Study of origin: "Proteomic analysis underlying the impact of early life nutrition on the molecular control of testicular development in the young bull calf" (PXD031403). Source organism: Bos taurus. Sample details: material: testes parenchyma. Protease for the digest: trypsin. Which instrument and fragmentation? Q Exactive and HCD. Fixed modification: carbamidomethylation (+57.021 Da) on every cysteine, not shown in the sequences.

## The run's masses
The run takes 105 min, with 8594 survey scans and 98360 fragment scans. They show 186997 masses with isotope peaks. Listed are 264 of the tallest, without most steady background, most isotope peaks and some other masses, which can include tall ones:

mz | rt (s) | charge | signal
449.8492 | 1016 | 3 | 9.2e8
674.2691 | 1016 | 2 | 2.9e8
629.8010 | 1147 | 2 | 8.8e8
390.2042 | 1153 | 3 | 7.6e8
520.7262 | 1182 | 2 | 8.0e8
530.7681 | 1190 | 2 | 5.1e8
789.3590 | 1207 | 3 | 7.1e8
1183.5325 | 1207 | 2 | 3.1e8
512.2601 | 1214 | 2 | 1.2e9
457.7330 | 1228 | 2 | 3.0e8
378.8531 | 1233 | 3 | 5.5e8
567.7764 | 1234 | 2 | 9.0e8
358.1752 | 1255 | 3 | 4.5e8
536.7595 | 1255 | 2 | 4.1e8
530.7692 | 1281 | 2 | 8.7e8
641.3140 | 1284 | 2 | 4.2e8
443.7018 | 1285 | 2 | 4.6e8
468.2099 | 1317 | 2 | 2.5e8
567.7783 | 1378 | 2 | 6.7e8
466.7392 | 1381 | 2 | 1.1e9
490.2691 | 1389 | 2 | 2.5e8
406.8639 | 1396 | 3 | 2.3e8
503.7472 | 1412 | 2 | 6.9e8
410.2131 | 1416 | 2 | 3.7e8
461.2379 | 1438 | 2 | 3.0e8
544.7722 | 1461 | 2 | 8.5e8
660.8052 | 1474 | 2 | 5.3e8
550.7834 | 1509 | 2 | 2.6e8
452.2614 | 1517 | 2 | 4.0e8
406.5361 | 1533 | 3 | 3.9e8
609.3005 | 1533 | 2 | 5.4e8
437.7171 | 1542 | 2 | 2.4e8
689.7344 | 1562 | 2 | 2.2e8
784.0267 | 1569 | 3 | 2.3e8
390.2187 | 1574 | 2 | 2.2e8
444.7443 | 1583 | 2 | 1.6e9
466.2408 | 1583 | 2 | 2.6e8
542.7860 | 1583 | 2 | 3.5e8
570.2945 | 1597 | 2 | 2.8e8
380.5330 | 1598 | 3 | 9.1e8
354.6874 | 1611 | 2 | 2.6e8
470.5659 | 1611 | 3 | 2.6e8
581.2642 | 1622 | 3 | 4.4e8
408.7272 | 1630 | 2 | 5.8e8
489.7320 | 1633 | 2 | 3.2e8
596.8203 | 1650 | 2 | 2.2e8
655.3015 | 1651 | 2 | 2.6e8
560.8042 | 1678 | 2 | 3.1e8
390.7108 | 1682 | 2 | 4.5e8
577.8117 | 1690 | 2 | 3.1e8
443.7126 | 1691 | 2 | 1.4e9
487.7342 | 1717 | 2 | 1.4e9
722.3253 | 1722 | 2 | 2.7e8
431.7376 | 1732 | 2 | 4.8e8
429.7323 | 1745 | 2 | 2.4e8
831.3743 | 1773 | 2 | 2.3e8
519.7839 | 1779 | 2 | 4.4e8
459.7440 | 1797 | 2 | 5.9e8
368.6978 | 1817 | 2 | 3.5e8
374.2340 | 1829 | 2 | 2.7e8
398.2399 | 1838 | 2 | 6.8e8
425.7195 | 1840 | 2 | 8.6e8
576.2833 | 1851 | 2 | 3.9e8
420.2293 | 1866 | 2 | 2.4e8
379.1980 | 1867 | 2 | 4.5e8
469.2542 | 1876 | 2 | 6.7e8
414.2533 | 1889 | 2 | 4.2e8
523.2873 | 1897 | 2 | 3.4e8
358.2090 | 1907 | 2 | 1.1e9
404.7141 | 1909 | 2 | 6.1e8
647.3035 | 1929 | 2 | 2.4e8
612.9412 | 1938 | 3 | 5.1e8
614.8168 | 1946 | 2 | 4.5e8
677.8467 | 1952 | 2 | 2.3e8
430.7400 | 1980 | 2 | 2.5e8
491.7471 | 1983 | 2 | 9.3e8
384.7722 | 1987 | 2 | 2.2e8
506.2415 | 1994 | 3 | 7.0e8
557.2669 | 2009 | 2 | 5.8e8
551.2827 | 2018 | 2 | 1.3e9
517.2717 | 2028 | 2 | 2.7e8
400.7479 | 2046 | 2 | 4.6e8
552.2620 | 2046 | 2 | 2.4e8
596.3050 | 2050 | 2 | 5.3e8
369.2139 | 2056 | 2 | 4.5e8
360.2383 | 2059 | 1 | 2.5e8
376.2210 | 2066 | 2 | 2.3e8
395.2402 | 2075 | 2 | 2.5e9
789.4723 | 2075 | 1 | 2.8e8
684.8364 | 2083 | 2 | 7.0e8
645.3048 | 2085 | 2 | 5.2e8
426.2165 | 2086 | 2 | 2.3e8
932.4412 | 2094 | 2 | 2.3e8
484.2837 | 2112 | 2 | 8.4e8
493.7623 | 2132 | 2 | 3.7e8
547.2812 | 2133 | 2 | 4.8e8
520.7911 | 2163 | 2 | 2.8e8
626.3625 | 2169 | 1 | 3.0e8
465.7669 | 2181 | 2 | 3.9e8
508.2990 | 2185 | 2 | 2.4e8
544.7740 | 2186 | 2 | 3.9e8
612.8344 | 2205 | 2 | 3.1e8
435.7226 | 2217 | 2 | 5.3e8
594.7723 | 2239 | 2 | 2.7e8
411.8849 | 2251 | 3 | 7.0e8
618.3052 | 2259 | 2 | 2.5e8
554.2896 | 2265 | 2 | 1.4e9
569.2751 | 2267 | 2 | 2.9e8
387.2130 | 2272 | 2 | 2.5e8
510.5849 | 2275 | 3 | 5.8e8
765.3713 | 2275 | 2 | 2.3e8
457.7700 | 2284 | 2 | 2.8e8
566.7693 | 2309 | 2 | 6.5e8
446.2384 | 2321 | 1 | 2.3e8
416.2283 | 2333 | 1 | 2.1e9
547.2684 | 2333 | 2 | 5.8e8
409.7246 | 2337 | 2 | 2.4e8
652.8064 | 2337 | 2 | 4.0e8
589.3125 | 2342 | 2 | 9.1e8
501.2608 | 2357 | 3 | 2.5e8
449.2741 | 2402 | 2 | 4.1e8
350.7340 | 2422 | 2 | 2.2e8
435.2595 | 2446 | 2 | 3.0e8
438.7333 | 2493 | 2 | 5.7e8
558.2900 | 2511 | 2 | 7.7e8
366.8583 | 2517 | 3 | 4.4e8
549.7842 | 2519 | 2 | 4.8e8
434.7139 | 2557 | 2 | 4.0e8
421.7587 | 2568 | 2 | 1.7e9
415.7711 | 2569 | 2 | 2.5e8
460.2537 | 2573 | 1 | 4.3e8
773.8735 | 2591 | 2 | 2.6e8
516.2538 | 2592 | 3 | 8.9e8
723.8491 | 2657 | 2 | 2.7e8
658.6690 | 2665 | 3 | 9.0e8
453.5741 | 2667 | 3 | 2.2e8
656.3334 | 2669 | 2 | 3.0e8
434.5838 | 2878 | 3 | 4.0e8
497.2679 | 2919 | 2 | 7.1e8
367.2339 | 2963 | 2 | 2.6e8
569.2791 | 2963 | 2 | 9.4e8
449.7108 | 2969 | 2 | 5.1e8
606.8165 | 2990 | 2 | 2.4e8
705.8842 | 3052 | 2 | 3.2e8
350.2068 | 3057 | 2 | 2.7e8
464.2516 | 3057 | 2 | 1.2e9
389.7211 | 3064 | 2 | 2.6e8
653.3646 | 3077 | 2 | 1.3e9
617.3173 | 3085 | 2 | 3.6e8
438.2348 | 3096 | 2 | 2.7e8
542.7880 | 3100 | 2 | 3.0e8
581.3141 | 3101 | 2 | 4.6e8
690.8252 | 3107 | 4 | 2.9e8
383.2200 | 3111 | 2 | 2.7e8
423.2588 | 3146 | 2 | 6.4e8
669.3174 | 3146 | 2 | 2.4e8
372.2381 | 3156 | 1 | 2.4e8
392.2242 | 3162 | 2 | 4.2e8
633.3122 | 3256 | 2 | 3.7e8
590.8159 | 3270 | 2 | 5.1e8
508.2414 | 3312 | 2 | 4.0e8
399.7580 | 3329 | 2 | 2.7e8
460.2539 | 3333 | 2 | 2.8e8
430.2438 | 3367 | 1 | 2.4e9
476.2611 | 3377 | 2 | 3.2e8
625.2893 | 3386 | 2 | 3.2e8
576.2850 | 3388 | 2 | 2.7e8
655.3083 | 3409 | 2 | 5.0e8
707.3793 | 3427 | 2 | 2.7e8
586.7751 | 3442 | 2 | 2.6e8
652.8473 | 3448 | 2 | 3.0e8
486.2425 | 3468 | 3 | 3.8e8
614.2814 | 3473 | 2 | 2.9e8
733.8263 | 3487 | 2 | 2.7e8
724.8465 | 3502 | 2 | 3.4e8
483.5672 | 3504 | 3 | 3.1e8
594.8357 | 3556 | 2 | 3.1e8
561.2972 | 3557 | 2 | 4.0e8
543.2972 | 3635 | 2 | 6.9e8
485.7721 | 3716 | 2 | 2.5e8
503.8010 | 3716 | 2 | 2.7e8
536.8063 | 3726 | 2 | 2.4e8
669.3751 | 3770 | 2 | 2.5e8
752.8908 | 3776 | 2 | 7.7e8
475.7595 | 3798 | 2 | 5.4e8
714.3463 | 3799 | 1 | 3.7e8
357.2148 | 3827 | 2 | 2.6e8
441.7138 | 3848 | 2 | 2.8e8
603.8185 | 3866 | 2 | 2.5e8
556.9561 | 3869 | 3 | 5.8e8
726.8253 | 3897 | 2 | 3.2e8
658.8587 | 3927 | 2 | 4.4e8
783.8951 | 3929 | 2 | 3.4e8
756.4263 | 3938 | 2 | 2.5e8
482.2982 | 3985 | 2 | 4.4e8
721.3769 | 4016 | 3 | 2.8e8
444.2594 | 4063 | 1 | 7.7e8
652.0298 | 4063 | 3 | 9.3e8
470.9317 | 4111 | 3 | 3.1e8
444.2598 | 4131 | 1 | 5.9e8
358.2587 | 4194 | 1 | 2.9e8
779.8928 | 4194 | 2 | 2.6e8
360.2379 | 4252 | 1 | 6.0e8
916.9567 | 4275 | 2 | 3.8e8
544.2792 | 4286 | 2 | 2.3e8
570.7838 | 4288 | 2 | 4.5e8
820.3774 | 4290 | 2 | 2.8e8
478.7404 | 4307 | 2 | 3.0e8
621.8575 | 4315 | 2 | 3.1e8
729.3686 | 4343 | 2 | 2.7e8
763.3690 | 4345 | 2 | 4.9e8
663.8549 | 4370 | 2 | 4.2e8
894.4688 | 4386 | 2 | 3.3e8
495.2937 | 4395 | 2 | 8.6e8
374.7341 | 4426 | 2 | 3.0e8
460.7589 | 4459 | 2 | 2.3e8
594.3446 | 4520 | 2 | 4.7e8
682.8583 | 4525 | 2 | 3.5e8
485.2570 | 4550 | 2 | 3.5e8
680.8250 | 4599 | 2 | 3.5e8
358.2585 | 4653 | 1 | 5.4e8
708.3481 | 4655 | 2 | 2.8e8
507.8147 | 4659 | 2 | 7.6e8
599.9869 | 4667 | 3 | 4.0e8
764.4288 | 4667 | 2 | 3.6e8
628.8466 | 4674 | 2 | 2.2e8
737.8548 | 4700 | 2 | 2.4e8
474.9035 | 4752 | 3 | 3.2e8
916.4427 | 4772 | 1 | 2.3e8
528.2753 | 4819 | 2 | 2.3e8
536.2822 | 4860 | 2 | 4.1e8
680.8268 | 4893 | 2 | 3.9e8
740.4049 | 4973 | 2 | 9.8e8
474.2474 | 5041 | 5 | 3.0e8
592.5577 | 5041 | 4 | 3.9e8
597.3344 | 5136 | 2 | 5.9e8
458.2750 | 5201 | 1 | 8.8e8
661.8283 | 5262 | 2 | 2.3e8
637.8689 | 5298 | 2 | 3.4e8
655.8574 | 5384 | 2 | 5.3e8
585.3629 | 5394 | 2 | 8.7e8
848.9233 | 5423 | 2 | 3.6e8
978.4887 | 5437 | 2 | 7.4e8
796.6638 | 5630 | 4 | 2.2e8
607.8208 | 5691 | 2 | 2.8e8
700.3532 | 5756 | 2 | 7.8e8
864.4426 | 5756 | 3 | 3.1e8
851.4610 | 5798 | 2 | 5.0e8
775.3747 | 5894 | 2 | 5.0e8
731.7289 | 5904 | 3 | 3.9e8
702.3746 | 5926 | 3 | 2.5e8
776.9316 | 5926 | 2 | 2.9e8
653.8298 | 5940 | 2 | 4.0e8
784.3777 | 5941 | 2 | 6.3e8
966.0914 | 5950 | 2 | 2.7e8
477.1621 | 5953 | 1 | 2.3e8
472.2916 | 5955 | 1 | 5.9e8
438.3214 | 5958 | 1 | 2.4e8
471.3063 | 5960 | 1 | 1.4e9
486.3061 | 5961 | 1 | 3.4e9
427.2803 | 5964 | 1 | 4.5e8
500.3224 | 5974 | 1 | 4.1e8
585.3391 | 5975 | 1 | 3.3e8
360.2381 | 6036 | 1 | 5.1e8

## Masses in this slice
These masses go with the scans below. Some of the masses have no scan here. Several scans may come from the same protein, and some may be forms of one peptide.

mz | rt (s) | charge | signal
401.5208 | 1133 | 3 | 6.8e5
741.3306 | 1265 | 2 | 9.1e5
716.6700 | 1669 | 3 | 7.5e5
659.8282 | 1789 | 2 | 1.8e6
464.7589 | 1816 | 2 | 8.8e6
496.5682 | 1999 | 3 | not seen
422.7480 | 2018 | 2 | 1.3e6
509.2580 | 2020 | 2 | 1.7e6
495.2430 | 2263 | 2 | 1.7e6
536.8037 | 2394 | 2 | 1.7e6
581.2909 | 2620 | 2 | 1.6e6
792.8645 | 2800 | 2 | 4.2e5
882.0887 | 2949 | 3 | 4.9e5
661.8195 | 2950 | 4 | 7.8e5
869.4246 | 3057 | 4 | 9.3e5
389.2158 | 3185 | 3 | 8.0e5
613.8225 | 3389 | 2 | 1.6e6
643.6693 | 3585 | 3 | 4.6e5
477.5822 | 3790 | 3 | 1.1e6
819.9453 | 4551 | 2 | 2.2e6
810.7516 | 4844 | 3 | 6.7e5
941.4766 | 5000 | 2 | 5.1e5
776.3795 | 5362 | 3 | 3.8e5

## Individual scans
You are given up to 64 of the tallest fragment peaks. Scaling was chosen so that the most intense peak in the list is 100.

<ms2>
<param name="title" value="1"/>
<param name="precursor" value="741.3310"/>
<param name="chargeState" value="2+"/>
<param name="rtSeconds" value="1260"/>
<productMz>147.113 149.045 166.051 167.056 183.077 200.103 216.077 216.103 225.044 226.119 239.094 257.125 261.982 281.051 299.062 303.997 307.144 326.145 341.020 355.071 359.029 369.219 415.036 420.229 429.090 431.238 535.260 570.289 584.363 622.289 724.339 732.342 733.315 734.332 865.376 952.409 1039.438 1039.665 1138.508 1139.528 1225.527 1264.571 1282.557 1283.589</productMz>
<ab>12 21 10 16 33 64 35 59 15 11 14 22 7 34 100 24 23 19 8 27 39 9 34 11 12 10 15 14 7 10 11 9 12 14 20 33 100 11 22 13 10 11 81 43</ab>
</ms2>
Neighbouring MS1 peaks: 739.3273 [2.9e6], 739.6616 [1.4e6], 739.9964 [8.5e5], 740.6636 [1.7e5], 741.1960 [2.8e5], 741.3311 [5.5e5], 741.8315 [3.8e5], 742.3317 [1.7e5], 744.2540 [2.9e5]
Peak identities: 147.11 (y(1)), 307.14 (y(2)), 420.23 (y(3)), 535.26 (y(4)), 622.29 (y(5)), 865.38 (y(7)), 952.41 (y(8)), 1039.44 (y(9)), 1138.51 (y(10)), 1225.53 (y(11)), 1282.56 (y(12)), 200.10 (b(2)), 257.13 (b(3)), 732.34 (y(6)-H2O), 733.32 (y(6)-NH3), 183.08 (b(2)-NH3), 326.15 (b(4)-H2O)
Leading candidate: AQGSVSSDQSDICK (firm)
Protein: Thyroid hormone receptor interactor 11 (TRIP11, A0A3Q1MQ84)

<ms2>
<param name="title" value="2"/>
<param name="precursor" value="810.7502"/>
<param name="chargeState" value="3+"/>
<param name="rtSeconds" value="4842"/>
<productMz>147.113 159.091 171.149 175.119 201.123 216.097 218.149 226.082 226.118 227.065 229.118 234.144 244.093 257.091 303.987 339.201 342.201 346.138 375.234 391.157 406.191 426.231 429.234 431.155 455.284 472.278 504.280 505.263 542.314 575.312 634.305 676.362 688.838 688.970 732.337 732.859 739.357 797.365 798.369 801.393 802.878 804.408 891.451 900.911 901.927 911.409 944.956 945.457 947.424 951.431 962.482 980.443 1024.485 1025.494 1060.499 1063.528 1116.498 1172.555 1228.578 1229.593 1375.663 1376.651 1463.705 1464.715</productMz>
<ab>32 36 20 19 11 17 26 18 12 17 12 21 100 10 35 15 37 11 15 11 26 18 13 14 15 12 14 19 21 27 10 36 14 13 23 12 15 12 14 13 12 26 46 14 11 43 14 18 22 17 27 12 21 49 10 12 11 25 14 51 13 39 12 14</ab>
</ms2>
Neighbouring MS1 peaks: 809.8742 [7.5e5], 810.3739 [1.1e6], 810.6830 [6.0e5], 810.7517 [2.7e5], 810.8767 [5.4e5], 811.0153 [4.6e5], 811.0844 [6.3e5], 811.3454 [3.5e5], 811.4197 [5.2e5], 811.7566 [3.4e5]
Peak identities: 175.12 (y(1)), 375.23 (y(3)), 504.28 (y(4)), 575.31 (y(5)), 676.36 (y(6)), 804.41 (y(7)), 891.45 (y(8)), 962.48 (y(9)), 1063.53 (y(10)), 1463.71 (y(14)), 944.96 (y(18)++), 229.12 (b(2)), 342.20 (b(3)), 455.28 (b(4)), 542.31 (b(5)), 945.46 (y(9)-NH3), 201.12 (a(2)), 339.20 (int(PQL)), 426.23 (int(ISPQ)), 429.23 (int(DIIS)), 1464.72 (y(14) M+1)
Leading candidate: LDIISPQLSPESSTASQTAESLR (firm)
Protein: Thyroid hormone receptor interactor 11 (TRIP11, A0A3Q1MQ84)
Probable co-eluting peptide: DQFGFINYEVGDSK [z=2] - 147.11 (y(1)), 234.14 (y(2)), 244.09 (b(2)), 406.19 (y(4)), 505.26 (y(5)), 634.31 (y(6)), 797.37 (y(7)), 911.41 (y(8)), 1024.49 (y(9)), 1228.58 (y(11))

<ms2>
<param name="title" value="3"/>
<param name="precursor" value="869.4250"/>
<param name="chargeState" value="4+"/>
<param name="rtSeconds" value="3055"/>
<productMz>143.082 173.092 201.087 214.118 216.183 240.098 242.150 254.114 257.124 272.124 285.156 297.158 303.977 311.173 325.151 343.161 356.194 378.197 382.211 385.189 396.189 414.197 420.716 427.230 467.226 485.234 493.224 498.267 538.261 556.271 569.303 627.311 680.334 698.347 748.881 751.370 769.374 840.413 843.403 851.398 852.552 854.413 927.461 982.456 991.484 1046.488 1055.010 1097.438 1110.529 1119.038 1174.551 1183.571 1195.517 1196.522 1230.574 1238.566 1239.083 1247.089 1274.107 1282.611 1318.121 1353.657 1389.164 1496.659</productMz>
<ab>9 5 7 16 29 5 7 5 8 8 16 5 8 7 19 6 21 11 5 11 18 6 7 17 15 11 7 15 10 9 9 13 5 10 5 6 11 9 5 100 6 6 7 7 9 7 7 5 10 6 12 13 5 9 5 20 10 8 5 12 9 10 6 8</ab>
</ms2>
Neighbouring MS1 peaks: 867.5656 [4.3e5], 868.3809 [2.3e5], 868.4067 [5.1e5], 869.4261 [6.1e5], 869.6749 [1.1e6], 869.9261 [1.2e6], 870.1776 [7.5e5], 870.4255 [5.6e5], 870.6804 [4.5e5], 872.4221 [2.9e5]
Peak identities: 378.20 (y(4)), 493.22 (y(5)), 843.40 (y(8)), 1055.01 (y(18)++), 1119.04 (y(19)++), 1247.09 (y(21)++), 1282.61 (y(22)++), 1318.12 (y(23)++), 1353.66 (y(24)++), 1389.16 (y(25)++), 201.09 (b(2)), 272.12 (b(3)), 343.16 (b(4)), 414.20 (b(5)), 485.23 (b(6)), 556.27 (b(7)), 627.31 (b(8)), 698.35 (b(9)), 769.37 (b(10)), 840.41 (b(11)), 854.41 (y(15)-NH3++), 982.46 (y(17)-NH3++), 1046.49 (y(18)-NH3++), 1110.53 (y(19)-NH3++), 1174.55 (y(20)-NH3++), 1238.57 (y(21)-NH3++), 1274.11 (y(22)-NH3++), 254.11 (b(3)-H2O), 325.15 (b(4)-H2O), 396.19 (b(5)-H2O), 467.23 (b(6)-H2O), 538.26 (b(7)-H2O), 680.33 (b(9)-H2O), 751.37 (b(10)-H2O), 173.09 (a(2)), 143.08 (int(AA)), 214.12 (int(AAA)), 242.15 (int(QL)), 257.12 (int(QQ)), 285.16 (int(AAAA)), 356.19 (int(QLN)), 498.27 (int(QQQL))
Leading candidate: EAAAAAAAAAAAAQQQQQQQQQQQQLNHVDGSSK (firm)
Protein: Interferon regulatory factor 2 binding protein like (IRF2BPL, A0ABI0NYR9)

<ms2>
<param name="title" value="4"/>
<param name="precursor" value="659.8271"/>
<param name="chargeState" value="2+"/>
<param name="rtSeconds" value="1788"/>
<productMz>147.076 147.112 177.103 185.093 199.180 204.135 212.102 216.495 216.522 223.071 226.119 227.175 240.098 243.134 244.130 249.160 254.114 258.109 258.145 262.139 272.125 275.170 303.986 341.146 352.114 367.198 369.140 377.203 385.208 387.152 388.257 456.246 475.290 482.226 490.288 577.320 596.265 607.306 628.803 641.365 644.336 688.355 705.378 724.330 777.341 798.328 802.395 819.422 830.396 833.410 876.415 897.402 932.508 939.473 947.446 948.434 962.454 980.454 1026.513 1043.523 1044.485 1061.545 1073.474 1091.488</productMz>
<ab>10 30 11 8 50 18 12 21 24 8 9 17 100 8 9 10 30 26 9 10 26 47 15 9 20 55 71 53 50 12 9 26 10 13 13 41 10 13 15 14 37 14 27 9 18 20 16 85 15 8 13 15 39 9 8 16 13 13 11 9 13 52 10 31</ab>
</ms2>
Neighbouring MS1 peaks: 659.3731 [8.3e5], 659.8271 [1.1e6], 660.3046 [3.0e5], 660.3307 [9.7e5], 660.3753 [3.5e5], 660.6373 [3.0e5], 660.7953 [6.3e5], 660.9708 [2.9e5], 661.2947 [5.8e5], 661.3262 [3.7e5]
Peak identities: 147.11 (y(1)), 377.20 (y(3)), 490.29 (y(4)), 577.32 (y(5)), 705.38 (y(6)), 819.42 (y(7)), 932.51 (y(8)), 1061.55 (y(9)), 258.11 (b(2)), 387.15 (b(3)), 258.15 (y(2)-H2O), 688.36 (y(6)-NH3), 802.40 (y(7)-NH3), 240.10 (b(2)-H2O), 369.14 (b(3)-H2O), 482.23 (b(4)-H2O), 596.27 (b(5)-H2O), 724.33 (b(6)-H2O), 243.13 (int(EL))
Leading candidate: EQELNQSITEK (firm)
Protein: Thyroid hormone receptor interactor 11 (TRIP11, A0A3Q1MQ84)
Probable co-eluting peptide: KQEEFDVANNCPSQANK [z=3] - 644.34 (y(6)), 777.34 (b(6)), 876.42 (b(7)), 947.45 (b(8))

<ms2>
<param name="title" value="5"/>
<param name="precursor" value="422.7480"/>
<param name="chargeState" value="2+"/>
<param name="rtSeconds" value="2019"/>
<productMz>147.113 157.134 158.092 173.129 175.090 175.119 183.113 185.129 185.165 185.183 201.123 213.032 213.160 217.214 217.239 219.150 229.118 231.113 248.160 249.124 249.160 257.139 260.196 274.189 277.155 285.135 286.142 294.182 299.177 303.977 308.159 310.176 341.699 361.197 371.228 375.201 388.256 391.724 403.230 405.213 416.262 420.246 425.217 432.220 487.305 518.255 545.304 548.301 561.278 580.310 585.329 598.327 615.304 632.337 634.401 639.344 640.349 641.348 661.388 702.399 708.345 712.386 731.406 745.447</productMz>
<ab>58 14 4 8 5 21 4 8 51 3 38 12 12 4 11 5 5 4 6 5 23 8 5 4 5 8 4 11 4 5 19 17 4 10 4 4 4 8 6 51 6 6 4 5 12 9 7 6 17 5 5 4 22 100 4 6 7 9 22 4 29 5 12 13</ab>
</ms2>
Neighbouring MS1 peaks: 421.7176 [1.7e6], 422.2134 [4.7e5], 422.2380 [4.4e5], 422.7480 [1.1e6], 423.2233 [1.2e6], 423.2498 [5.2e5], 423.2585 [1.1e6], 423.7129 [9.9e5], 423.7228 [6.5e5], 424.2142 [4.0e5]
Peak identities: 175.12 (y(1)), 432.22 (y(3)), 545.30 (y(4)), 632.34 (y(5)), 731.41 (y(6)), 213.16 (b(2)), 158.09 (y(1)-NH3), 615.30 (y(5)-NH3), 308.16 (y(5)-NH3++), 185.17 (a(2))
Leading candidate: LVSLQER (firm)
Protein: Thyroid hormone receptor interactor 11 (TRIP11, A0A3Q1MQ84)

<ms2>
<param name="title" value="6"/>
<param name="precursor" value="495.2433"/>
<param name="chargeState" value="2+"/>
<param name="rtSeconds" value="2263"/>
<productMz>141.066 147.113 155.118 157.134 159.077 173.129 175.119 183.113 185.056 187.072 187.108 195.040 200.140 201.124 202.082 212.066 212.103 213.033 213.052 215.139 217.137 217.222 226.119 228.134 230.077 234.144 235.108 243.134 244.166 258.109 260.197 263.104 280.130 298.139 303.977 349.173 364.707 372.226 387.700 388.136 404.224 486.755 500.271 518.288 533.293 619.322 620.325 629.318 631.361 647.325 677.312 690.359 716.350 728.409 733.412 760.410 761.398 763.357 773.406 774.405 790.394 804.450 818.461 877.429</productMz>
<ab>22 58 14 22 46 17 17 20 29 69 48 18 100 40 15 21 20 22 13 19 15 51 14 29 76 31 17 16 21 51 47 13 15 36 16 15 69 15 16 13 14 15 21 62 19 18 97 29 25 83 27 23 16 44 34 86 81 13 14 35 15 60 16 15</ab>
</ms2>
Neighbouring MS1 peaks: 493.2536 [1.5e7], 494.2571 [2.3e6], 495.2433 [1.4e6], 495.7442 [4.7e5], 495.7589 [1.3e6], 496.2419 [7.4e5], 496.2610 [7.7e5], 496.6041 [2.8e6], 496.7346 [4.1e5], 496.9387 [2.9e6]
Peak identities: 147.11 (y(1)), 260.20 (y(2)), 518.29 (y(4)), 647.33 (y(5)), 760.41 (y(6)), 230.08 (b(2)), 500.27 (y(4)-H2O), 629.32 (y(5)-H2O), 212.07 (b(2)-H2O), 213.05 (b(2)-NH3), 202.08 (a(2)), 388.14 (int(EEE))
Leading candidate: DNLEEEIK (firm)
Protein: Thyroid hormone receptor interactor 11 (TRIP11, A0A3Q1MQ84)

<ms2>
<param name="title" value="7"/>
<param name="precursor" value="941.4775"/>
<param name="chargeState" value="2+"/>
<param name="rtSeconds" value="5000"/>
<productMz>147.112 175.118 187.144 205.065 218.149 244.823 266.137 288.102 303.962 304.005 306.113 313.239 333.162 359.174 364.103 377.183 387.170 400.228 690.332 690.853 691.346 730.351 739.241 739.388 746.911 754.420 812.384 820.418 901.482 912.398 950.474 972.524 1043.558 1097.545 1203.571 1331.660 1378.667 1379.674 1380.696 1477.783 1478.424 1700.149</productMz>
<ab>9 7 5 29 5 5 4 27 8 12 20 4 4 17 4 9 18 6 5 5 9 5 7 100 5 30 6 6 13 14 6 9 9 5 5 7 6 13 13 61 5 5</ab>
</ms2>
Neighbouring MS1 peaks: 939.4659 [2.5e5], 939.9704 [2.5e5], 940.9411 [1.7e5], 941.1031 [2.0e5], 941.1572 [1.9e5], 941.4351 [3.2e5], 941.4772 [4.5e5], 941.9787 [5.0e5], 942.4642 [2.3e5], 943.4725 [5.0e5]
Peak identities: 147.11 (y(1)), 218.15 (y(2)), 1380.70 (y(12)), 690.85 (y(12)++), 1477.78 (y(13)), 739.39 (y(13)++), 205.07 (b(2)), 306.11 (b(3)), 288.10 (b(3)-H2O), 387.17 (b(4)-H2O)
Leading candidate: M[+15.9949]GTVPPGTQVEQLFYAK (good)
Protein: Sideroflexin-2 (SFXN2, Q5EA43)

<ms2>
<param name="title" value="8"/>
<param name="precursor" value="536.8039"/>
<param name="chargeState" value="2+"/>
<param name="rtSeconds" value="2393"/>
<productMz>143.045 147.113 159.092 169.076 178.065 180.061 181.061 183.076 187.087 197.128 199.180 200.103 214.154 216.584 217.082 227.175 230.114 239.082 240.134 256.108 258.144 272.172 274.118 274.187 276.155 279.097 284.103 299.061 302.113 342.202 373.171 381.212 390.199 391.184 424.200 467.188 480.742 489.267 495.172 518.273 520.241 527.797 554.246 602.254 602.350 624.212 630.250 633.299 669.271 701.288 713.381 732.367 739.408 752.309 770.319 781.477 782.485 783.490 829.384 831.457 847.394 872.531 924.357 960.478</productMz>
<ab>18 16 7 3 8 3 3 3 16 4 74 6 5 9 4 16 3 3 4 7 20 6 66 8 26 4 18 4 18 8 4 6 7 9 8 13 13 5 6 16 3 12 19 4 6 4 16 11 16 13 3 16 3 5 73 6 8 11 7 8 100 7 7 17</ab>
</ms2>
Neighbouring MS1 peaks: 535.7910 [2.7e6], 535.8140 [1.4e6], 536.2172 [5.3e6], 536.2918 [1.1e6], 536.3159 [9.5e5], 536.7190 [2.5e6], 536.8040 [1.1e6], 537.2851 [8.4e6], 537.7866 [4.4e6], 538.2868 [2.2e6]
Peak identities: 147.11 (y(1)), 276.16 (y(2)), 390.20 (y(3)), 489.27 (y(4)), 602.35 (y(5)), 831.46 (y(7)), 258.14 (y(2)-H2O), 373.17 (y(3)-NH3), 713.38 (y(6)-NH3), 214.15 (a(2)), 527.80 (p-H2O++)
Leading candidate: QLTQLVNEK (good)
Protein: Thyroid hormone receptor interactor 11 (TRIP11, A0A3Q1MQ84)

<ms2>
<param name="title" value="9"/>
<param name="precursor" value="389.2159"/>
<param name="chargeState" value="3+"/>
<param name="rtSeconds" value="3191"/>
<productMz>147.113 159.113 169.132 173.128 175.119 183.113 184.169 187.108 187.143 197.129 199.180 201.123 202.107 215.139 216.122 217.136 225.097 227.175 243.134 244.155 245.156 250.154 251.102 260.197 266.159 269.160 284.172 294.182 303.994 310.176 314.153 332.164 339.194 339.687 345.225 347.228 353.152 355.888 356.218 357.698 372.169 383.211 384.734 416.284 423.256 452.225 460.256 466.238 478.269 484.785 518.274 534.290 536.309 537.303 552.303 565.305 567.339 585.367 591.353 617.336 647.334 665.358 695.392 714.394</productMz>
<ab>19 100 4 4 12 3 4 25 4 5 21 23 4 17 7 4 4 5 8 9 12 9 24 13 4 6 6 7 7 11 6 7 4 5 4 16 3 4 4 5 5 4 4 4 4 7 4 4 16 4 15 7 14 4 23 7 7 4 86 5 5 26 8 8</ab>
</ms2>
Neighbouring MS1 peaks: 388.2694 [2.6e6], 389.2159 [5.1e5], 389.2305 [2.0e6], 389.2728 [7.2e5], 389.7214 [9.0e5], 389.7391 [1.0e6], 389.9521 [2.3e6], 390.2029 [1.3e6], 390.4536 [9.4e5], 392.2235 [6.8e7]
Peak identities: 175.12 (y(1)), 383.21 (y(3)), 567.34 (y(5)), 284.17 (y(5)++), 695.39 (y(6)), 339.69 (y(6)-NH3++), 460.26 (y(8)-H2O++), 452.23 (b(8)-NH3++), 201.12 (a(2))
Leading candidate: DLEIQALHAR (good)
Protein: Thyroid hormone receptor interactor 11 (TRIP11, A0A3Q1MQ84)

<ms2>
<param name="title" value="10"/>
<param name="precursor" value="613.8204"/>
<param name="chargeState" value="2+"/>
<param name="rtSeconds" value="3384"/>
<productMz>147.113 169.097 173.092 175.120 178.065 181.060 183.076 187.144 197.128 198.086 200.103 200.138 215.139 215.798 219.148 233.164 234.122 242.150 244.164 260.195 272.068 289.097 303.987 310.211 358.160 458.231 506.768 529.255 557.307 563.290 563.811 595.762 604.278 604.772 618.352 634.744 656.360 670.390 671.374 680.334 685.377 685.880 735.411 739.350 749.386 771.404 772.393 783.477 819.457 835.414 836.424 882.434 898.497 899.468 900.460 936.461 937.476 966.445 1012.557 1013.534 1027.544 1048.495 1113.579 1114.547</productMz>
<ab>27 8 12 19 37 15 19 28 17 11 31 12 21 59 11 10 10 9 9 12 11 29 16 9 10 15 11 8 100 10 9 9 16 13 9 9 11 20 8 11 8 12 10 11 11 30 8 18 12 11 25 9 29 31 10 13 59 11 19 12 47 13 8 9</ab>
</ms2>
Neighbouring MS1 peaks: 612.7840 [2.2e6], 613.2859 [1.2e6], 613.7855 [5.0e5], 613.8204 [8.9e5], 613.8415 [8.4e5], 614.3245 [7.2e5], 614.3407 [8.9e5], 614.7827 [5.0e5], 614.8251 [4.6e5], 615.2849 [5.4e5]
Peak identities: 175.12 (y(1)), 557.31 (y(5)), 670.39 (y(6)), 783.48 (y(7)), 898.50 (y(8)), 1027.54 (y(9)), 200.10 (b(2)), 183.08 (b(2)-NH3), 749.39 (b(7)-H2O), 358.16 (int(EDL))
Leading candidate: AQEDLIPAVDR (firm)
Protein: Shiftless antiviral inhibitor of ribosomal frameshifting protein homolog (SHFL, Q32L09)

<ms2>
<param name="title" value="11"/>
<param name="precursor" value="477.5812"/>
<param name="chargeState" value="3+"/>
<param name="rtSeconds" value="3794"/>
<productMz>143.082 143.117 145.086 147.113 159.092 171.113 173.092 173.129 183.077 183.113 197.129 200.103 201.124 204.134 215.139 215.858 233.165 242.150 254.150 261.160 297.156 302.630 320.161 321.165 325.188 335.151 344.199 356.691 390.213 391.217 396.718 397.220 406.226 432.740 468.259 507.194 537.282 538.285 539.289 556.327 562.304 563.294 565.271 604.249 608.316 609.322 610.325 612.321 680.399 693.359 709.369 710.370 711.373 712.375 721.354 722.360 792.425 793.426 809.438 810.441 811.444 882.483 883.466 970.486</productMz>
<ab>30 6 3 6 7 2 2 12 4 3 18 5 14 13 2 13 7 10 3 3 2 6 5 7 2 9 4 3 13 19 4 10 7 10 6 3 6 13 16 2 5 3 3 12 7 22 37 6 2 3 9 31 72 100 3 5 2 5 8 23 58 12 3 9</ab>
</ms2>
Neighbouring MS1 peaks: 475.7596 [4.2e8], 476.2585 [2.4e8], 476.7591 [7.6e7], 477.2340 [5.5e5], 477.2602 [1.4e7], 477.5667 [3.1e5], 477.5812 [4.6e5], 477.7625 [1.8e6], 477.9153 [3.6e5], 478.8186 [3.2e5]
Peak identities: 147.11 (y(1)), 171.11 (y(3)++), 321.17 (y(6)++), 970.49 (y(9))
Leading candidate: [+42.0106]-AHIPSEIQDGPPK (tentative)
Protein: HSF-type DNA-binding domain-containing protein (A0ABI0P043), if the peptide is right

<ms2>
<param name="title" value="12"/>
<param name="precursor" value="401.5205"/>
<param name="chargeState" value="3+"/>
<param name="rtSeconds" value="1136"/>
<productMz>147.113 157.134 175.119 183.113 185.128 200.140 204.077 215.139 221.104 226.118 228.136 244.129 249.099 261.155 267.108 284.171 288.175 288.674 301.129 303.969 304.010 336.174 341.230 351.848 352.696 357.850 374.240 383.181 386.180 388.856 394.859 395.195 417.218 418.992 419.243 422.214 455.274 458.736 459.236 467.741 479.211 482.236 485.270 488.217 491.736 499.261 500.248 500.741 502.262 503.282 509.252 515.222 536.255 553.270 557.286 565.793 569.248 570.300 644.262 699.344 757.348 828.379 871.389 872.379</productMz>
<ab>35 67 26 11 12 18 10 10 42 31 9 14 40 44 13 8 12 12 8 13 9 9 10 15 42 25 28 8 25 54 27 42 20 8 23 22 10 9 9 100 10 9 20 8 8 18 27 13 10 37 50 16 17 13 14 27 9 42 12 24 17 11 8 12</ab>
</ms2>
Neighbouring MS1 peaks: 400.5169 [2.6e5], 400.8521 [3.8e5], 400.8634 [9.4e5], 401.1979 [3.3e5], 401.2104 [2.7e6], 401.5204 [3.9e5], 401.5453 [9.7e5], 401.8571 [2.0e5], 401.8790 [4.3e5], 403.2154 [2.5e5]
Peak identities: 147.11 (y(1)), 284.17 (y(2)), 500.25 (y(4)), 488.22 (y(8)++), 228.14 (b(2)), 482.24 (y(4)-H2O), 553.27 (y(5)-H2O), 828.38 (y(7)-H2O), 479.21 (y(8)-H2O++), 200.14 (a(2))
Leading candidate: NIEQM[+15.9949]ATDHK (good)
Protein: Thyroid hormone receptor interactor 11 (TRIP11, A0A3Q1MQ84)

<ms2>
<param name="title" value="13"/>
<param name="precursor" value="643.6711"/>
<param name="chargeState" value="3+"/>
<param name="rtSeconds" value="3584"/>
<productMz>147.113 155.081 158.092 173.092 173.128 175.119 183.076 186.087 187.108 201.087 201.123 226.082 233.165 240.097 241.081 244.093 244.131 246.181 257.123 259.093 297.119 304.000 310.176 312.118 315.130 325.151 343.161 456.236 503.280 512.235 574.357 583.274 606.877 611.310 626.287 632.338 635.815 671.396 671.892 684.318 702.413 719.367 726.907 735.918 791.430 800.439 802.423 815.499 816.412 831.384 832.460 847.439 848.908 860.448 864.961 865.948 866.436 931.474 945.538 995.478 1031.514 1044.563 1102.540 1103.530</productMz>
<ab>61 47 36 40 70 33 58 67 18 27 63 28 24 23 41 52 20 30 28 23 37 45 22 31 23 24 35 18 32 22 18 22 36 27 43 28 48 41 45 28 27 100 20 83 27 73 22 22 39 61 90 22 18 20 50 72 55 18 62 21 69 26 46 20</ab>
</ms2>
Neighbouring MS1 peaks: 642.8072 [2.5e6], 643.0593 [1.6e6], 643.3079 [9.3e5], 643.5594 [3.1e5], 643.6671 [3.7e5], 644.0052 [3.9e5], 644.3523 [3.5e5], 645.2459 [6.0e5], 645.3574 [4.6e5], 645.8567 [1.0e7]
Peak identities: 147.11 (y(1)), 246.18 (y(2)), 574.36 (y(5)), 702.41 (y(6)), 815.50 (y(7)), 606.88 (y(10)++), 671.40 (y(11)++), 735.92 (y(12)++), 800.44 (y(13)++), 864.96 (y(14)++), 201.09 (b(2)), 726.91 (y(12)-H2O++), 791.43 (y(13)-H2O++), 183.08 (b(2)-H2O), 312.12 (b(3)-H2O), 173.09 (a(2)), 671.89 (y(11)++ M+1)
Leading candidate: EAEEEEQRILQQSIVK (firm)
Protein: Phosducin-like protein 3 (PDCL3, Q0VCW8)
Probable co-eluting peptide: NAASLFTASDYK [z=2] - 186.09 (b(2)), 257.12 (b(3)), 310.18 (y(2)), 512.24 (y(4)), 583.27 (y(5)), 684.32 (y(6)), 831.38 (y(7)), 1102.54 (y(10))

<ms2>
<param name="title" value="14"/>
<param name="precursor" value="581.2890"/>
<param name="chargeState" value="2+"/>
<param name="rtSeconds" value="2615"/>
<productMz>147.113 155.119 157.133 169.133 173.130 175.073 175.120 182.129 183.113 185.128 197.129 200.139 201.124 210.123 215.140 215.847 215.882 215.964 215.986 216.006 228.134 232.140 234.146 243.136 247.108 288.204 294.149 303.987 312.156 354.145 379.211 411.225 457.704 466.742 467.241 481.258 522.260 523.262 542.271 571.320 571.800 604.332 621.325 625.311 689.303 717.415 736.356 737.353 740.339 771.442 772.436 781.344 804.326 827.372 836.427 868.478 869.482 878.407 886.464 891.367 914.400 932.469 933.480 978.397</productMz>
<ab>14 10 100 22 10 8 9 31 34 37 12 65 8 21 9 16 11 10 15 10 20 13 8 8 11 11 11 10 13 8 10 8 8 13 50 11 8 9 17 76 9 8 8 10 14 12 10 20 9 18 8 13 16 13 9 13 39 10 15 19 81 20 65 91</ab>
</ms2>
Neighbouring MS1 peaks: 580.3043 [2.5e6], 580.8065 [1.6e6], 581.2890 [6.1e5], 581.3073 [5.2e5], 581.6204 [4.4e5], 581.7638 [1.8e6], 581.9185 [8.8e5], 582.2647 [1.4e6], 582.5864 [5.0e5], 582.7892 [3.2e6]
Peak identities: 175.12 (y(1)), 288.20 (y(2)), 571.32 (y(5)), 771.44 (y(7)), 886.46 (y(8)), 175.07 (b(2))
Leading candidate: SSTDSLPGELR (good)
Protein: Nuclear receptor coactivator 5 (NCOA5, Q2KHX5)
Probable co-eluting peptide: AISSDM[+15.9949]YFGR [z=2] - 185.13 (b(2)), 232.14 (y(2)), 379.21 (y(3)), 542.27 (y(4)), 891.37 (y(7)), 978.40 (y(8))

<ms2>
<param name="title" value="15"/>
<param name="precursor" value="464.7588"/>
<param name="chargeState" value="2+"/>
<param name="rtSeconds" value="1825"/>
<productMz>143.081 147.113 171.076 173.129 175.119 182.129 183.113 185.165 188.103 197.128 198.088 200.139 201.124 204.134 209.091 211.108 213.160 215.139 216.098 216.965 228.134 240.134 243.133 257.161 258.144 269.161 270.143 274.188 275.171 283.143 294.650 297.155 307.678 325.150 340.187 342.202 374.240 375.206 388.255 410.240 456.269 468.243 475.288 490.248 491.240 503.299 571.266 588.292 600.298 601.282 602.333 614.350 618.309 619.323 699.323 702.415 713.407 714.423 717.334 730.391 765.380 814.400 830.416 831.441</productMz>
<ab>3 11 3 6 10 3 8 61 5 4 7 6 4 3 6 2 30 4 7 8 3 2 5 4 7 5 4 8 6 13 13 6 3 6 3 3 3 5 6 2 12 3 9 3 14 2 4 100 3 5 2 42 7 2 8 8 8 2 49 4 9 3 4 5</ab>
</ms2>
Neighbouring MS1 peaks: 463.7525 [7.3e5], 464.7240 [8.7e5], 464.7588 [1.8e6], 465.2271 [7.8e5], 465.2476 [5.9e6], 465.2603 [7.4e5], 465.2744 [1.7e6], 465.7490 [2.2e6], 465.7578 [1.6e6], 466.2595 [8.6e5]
Peak identities: 147.11 (y(1)), 275.17 (y(2)), 388.26 (y(3)), 614.35 (y(5)), 307.68 (y(5)++), 216.10 (b(2)), 257.16 (y(2)-H2O), 258.14 (y(2)-NH3), 198.09 (b(2)-H2O), 297.16 (b(3)-H2O), 765.38 (b(7)-NH3), 188.10 (a(2))
Leading candidate: NTVPELQK (firm)
Protein: Cytochrome c oxidase subunit 7A2-like, mitochondrial (COX7A2L, Q3T061)
Probable co-eluting peptide: VIEPGCVR [z=2] - 175.12 (y(1)), 213.16 (b(2)), 274.19 (y(2)), 342.20 (b(3)), 491.24 (y(4)), 588.29 (y(5)), 717.33 (y(6)), 830.42 (y(7))

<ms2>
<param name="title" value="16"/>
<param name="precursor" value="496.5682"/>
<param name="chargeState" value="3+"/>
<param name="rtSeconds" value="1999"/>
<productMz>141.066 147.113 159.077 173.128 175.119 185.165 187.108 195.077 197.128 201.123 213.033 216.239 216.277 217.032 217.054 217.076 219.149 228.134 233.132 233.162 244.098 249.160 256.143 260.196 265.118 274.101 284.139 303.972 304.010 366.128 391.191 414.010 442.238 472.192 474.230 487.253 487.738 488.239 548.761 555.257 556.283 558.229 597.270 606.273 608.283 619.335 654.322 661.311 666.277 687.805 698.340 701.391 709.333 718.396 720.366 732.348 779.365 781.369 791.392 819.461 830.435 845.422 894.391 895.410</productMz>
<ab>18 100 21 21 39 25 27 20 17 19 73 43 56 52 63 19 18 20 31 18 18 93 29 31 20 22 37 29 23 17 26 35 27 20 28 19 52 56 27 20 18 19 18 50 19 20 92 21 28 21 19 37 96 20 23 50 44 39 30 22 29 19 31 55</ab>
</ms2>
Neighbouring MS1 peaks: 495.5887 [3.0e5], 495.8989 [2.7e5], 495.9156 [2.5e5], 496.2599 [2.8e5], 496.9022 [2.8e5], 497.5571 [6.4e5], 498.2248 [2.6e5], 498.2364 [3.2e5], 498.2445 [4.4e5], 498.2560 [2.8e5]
Peak identities: 147.11 (y(1)), 442.24 (y(4)), 654.32 (y(6)), 548.76 (y(10)++), 606.27 (y(11)++), 687.81 (y(12)++), 597.27 (y(11)-H2O++), 249.16 (a(2)), 274.10 (int(DSA)), 366.13 (int(YDS))
Leading candidate: LYDSAFHPDTGHK (firm)
Protein: Sideroflexin-2 (SFXN2, Q5EA43)

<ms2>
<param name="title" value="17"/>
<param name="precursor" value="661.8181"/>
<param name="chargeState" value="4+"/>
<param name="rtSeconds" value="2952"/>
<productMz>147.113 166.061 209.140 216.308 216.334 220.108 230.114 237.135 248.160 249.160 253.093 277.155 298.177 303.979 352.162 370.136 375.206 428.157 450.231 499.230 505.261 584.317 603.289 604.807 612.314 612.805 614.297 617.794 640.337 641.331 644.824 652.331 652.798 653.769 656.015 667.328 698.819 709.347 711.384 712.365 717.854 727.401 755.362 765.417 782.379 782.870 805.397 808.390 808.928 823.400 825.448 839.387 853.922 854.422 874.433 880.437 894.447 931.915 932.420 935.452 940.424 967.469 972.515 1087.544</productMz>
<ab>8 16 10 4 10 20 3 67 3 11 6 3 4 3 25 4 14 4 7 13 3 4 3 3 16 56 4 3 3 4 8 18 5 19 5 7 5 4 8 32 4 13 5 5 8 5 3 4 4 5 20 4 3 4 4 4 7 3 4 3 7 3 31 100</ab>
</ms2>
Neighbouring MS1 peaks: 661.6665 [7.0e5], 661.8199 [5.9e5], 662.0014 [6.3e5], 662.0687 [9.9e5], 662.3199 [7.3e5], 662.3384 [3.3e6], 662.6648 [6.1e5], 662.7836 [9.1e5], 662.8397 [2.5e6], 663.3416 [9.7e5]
Peak identities: 147.11 (y(1)), 248.16 (y(2)), 505.26 (y(4)), 652.33 (y(5)), 765.42 (y(6)), 880.44 (y(7)), 967.47 (y(8)), 230.11 (b(2)), 894.45 (b(7)), 603.29 (b(10)++), 667.33 (b(11)++), 717.85 (b(12)++), 782.38 (b(13)++), 839.39 (b(14)++), 940.42 (b(16)++), 709.35 (b(12)-NH3++), 931.92 (b(16)-NH3++), 932.42 (b(16)-NH3++ M+1)
Leading candidate: TQLHEERPDVQTENSDIFQETK (good)
Protein: Thyroid hormone receptor interactor 11 (TRIP11, A0A3Q1MQ84)

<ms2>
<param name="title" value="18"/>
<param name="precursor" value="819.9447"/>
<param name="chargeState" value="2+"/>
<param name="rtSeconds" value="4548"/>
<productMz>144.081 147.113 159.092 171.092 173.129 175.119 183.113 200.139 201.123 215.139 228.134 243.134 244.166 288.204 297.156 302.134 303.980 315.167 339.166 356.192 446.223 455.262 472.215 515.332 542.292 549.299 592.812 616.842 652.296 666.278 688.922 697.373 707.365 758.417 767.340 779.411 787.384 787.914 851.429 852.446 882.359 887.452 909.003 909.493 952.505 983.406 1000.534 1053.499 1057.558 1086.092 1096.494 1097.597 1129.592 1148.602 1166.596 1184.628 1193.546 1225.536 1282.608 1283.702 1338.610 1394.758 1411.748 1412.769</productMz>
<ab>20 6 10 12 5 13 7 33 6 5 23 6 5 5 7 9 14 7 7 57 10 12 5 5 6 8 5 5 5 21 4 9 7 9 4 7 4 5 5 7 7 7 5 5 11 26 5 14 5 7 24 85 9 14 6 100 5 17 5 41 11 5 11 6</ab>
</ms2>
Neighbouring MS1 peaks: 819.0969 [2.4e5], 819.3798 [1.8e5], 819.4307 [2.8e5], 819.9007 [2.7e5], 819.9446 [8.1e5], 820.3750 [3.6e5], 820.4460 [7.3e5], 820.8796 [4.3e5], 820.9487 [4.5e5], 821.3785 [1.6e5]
Peak identities: 175.12 (y(1)), 288.20 (y(2)), 515.33 (y(4)), 758.42 (y(6)), 887.45 (y(7)), 1000.53 (y(8)), 1097.60 (y(9)), 549.30 (y(9)++), 1184.63 (y(10)), 592.81 (y(10)++), 1283.70 (y(11)), 1411.75 (y(12)), 228.13 (b(2)), 356.19 (b(3)), 455.26 (b(4)), 542.29 (b(5)), 697.37 (y(12)-H2O++), 339.17 (b(3)-NH3), 200.14 (a(2)), 215.14 (int(LE-CO)), 243.13 (int(LE)), 297.16 (int(QVS-H2O)), 315.17 (int(QVS))
Leading candidate: NLQVSPLENENLIR (firm)
Protein: Tyrosine-protein phosphatase non-receptor type (PTPN6, A0A3Q1M739)

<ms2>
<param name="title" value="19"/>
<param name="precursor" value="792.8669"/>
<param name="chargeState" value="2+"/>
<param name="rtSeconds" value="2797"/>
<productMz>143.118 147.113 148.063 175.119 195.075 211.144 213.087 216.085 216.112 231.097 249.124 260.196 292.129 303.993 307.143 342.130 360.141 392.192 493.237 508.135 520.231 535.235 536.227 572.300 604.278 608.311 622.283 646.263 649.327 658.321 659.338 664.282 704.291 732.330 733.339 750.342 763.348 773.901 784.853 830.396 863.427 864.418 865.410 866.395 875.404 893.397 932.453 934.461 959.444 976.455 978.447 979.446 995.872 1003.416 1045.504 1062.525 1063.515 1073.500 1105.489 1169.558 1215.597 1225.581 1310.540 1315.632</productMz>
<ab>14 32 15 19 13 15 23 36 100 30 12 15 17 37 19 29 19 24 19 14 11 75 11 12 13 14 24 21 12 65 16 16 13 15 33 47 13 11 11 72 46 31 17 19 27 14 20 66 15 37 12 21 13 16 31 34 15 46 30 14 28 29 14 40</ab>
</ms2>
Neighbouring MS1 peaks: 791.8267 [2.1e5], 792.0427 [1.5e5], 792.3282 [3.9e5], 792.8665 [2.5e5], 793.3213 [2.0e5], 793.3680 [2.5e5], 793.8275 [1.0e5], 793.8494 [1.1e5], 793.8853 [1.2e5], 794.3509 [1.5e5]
Peak identities: 147.11 (y(1)), 392.19 (y(3)), 493.24 (y(4)), 622.28 (y(5)), 750.34 (y(6)), 863.43 (y(7)), 934.46 (y(8)), 1062.53 (y(9)), 1225.58 (y(10)), 231.10 (b(2)), 360.14 (b(3)), 604.28 (y(5)-H2O), 732.33 (y(6)-H2O), 1045.50 (y(9)-NH3), 213.09 (b(2)-H2O), 342.13 (b(3)-H2O), 704.29 (b(6)-H2O)
Leading candidate: ETEYQALQETNMK (firm)
Protein: Thyroid hormone receptor interactor 11 (TRIP11, A0A3Q1MQ84)

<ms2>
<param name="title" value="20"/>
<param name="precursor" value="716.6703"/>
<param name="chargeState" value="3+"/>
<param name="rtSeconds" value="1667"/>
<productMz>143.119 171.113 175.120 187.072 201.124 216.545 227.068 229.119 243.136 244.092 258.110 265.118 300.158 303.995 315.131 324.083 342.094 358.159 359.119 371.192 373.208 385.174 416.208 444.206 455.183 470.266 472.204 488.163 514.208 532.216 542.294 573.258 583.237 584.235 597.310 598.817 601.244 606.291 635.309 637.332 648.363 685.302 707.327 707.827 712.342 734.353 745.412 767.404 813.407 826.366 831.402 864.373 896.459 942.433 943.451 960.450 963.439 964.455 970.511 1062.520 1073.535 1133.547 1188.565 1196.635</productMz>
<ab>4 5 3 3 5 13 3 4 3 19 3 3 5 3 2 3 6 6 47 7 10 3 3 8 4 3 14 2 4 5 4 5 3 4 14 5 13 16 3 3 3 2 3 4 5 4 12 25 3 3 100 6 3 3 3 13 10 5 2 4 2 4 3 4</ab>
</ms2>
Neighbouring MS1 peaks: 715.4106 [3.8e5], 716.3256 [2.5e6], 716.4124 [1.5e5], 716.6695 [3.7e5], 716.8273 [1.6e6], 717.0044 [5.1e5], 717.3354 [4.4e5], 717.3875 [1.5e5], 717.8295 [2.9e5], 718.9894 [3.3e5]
Peak identities: 175.12 (y(1)), 648.36 (y(6)), 745.41 (y(7)), 373.21 (y(7)++), 970.51 (y(10)), 1196.64 (y(12)), 598.82 (y(12)++), 896.46 (y(9)-NH3), 258.11 (b(3)-H2O)
Leading candidate: SSTSSSAGTDAPEGPAPPAPHAR (tentative)
Protein: Neuron navigator 1 (NAV1, A0AAA9TZB0), if the peptide is right

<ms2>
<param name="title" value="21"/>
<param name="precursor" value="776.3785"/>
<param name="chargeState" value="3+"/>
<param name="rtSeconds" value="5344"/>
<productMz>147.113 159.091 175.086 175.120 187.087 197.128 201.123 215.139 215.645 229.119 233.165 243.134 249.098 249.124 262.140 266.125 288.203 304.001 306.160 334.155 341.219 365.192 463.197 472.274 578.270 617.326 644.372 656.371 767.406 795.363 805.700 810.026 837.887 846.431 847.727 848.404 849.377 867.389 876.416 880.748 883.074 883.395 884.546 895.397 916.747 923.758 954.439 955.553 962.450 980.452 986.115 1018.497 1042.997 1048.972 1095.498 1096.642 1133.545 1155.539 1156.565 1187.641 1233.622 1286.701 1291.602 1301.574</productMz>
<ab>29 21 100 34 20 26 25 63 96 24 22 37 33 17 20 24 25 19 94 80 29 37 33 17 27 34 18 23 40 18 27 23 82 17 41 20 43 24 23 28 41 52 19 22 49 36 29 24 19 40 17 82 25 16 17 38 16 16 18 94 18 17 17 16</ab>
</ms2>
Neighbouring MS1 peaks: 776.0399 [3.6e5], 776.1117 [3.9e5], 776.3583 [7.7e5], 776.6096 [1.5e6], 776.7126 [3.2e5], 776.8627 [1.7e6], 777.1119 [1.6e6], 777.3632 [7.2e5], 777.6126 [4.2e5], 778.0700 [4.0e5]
Peak identities: -
Leading candidate: unassigned

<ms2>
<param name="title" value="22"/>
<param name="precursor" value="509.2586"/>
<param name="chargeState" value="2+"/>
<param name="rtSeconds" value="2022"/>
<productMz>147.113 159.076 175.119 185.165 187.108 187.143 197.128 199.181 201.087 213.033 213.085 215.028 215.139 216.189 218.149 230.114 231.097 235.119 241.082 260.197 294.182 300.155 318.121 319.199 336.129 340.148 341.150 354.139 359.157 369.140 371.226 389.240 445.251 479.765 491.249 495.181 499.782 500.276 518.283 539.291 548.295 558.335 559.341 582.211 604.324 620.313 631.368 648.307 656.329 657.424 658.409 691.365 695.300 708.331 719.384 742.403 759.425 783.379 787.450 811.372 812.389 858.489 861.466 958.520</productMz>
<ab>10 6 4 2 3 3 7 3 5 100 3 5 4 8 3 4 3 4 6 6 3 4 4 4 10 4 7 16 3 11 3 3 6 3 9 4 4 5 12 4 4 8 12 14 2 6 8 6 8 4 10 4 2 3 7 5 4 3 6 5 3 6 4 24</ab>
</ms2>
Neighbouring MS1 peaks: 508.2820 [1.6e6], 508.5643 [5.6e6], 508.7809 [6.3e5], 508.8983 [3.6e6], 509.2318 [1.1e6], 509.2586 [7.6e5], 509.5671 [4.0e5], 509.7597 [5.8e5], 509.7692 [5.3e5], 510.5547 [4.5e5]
Peak identities: 147.11 (y(1)), 260.20 (y(2)), 389.24 (y(3)), 518.28 (y(4)), 631.37 (y(5)), 759.43 (y(6)), 371.23 (y(3)-H2O), 500.28 (y(4)-H2O), 742.40 (y(6)-NH3), 241.08 (b(2)-H2O), 369.14 (b(3)-H2O), 231.10 (a(2)), 359.16 (a(3))
Leading candidate: EEQIEELK (firm)
Protein: Thyroid hormone receptor interactor 11 (TRIP11, A0A3Q1MQ84)

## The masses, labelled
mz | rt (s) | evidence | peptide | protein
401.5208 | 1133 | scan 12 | NIEQM[+15.9949]ATDHK | TRIP11
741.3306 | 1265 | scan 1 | AQGSVSSDQSDICK | TRIP11
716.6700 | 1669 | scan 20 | SSTSSSAGTDAPEGPAPPAPHAR (uncertain) | NAV1, if the peptide is right
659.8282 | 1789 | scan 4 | EQELNQSITEK | TRIP11
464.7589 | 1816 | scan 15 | NTVPELQK | COX7A2L
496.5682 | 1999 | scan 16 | LYDSAFHPDTGHK | SFXN2
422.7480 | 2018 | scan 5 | LVSLQER | TRIP11
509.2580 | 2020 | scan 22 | EEQIEELK | TRIP11
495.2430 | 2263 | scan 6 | DNLEEEIK | TRIP11
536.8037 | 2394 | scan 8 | QLTQLVNEK | TRIP11
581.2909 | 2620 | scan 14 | SSTDSLPGELR | NCOA5
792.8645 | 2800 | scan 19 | ETEYQALQETNMK | TRIP11
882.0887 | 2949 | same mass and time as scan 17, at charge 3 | TQLHEERPDVQTENSDIFQETK | TRIP11
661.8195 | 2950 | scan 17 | TQLHEERPDVQTENSDIFQETK | TRIP11
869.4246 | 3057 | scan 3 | EAAAAAAAAAAAAQQQQQQQQQQQQLNHVDGSSK | IRF2BPL
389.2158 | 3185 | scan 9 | DLEIQALHAR | TRIP11
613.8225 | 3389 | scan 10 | AQEDLIPAVDR | SHFL
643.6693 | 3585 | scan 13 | EAEEEEQRILQQSIVK | PDCL3
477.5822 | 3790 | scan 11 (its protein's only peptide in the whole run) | [+42.0106]-AHIPSEIQDGPPK (uncertain) | HSF-type DNA-binding domain-containing protein (A0ABI0P043), if the peptide is right (rests on one peptide)
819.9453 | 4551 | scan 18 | NLQVSPLENENLIR | PTPN6
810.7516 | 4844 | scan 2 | LDIISPQLSPESSTASQTAESLR | TRIP11
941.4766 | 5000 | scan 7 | M[+15.9949]GTVPPGTQVEQLFYAK | SFXN2
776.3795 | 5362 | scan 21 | not assigned | -

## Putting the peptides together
- Scans 1, 2, 4, 5, 6, 8, 9, 12, 17, 19 and 22: 11 peptides of Thyroid hormone receptor interactor 11 (TRIP11, A0A3Q1MQ84). These scans cover residues 200-213, 479-489, 780-789, 804-812, 905-912, 976-997, 1064-1073, 1308-1330, 1472-1484, 1712-1718 and 1740-1747 of its 1975 residues.
- Scans 7 and 16: 2 peptides of Sideroflexin-2 (SFXN2, Q5EA43). These scans cover residues 55-71 and 73-85 of its 322 residues.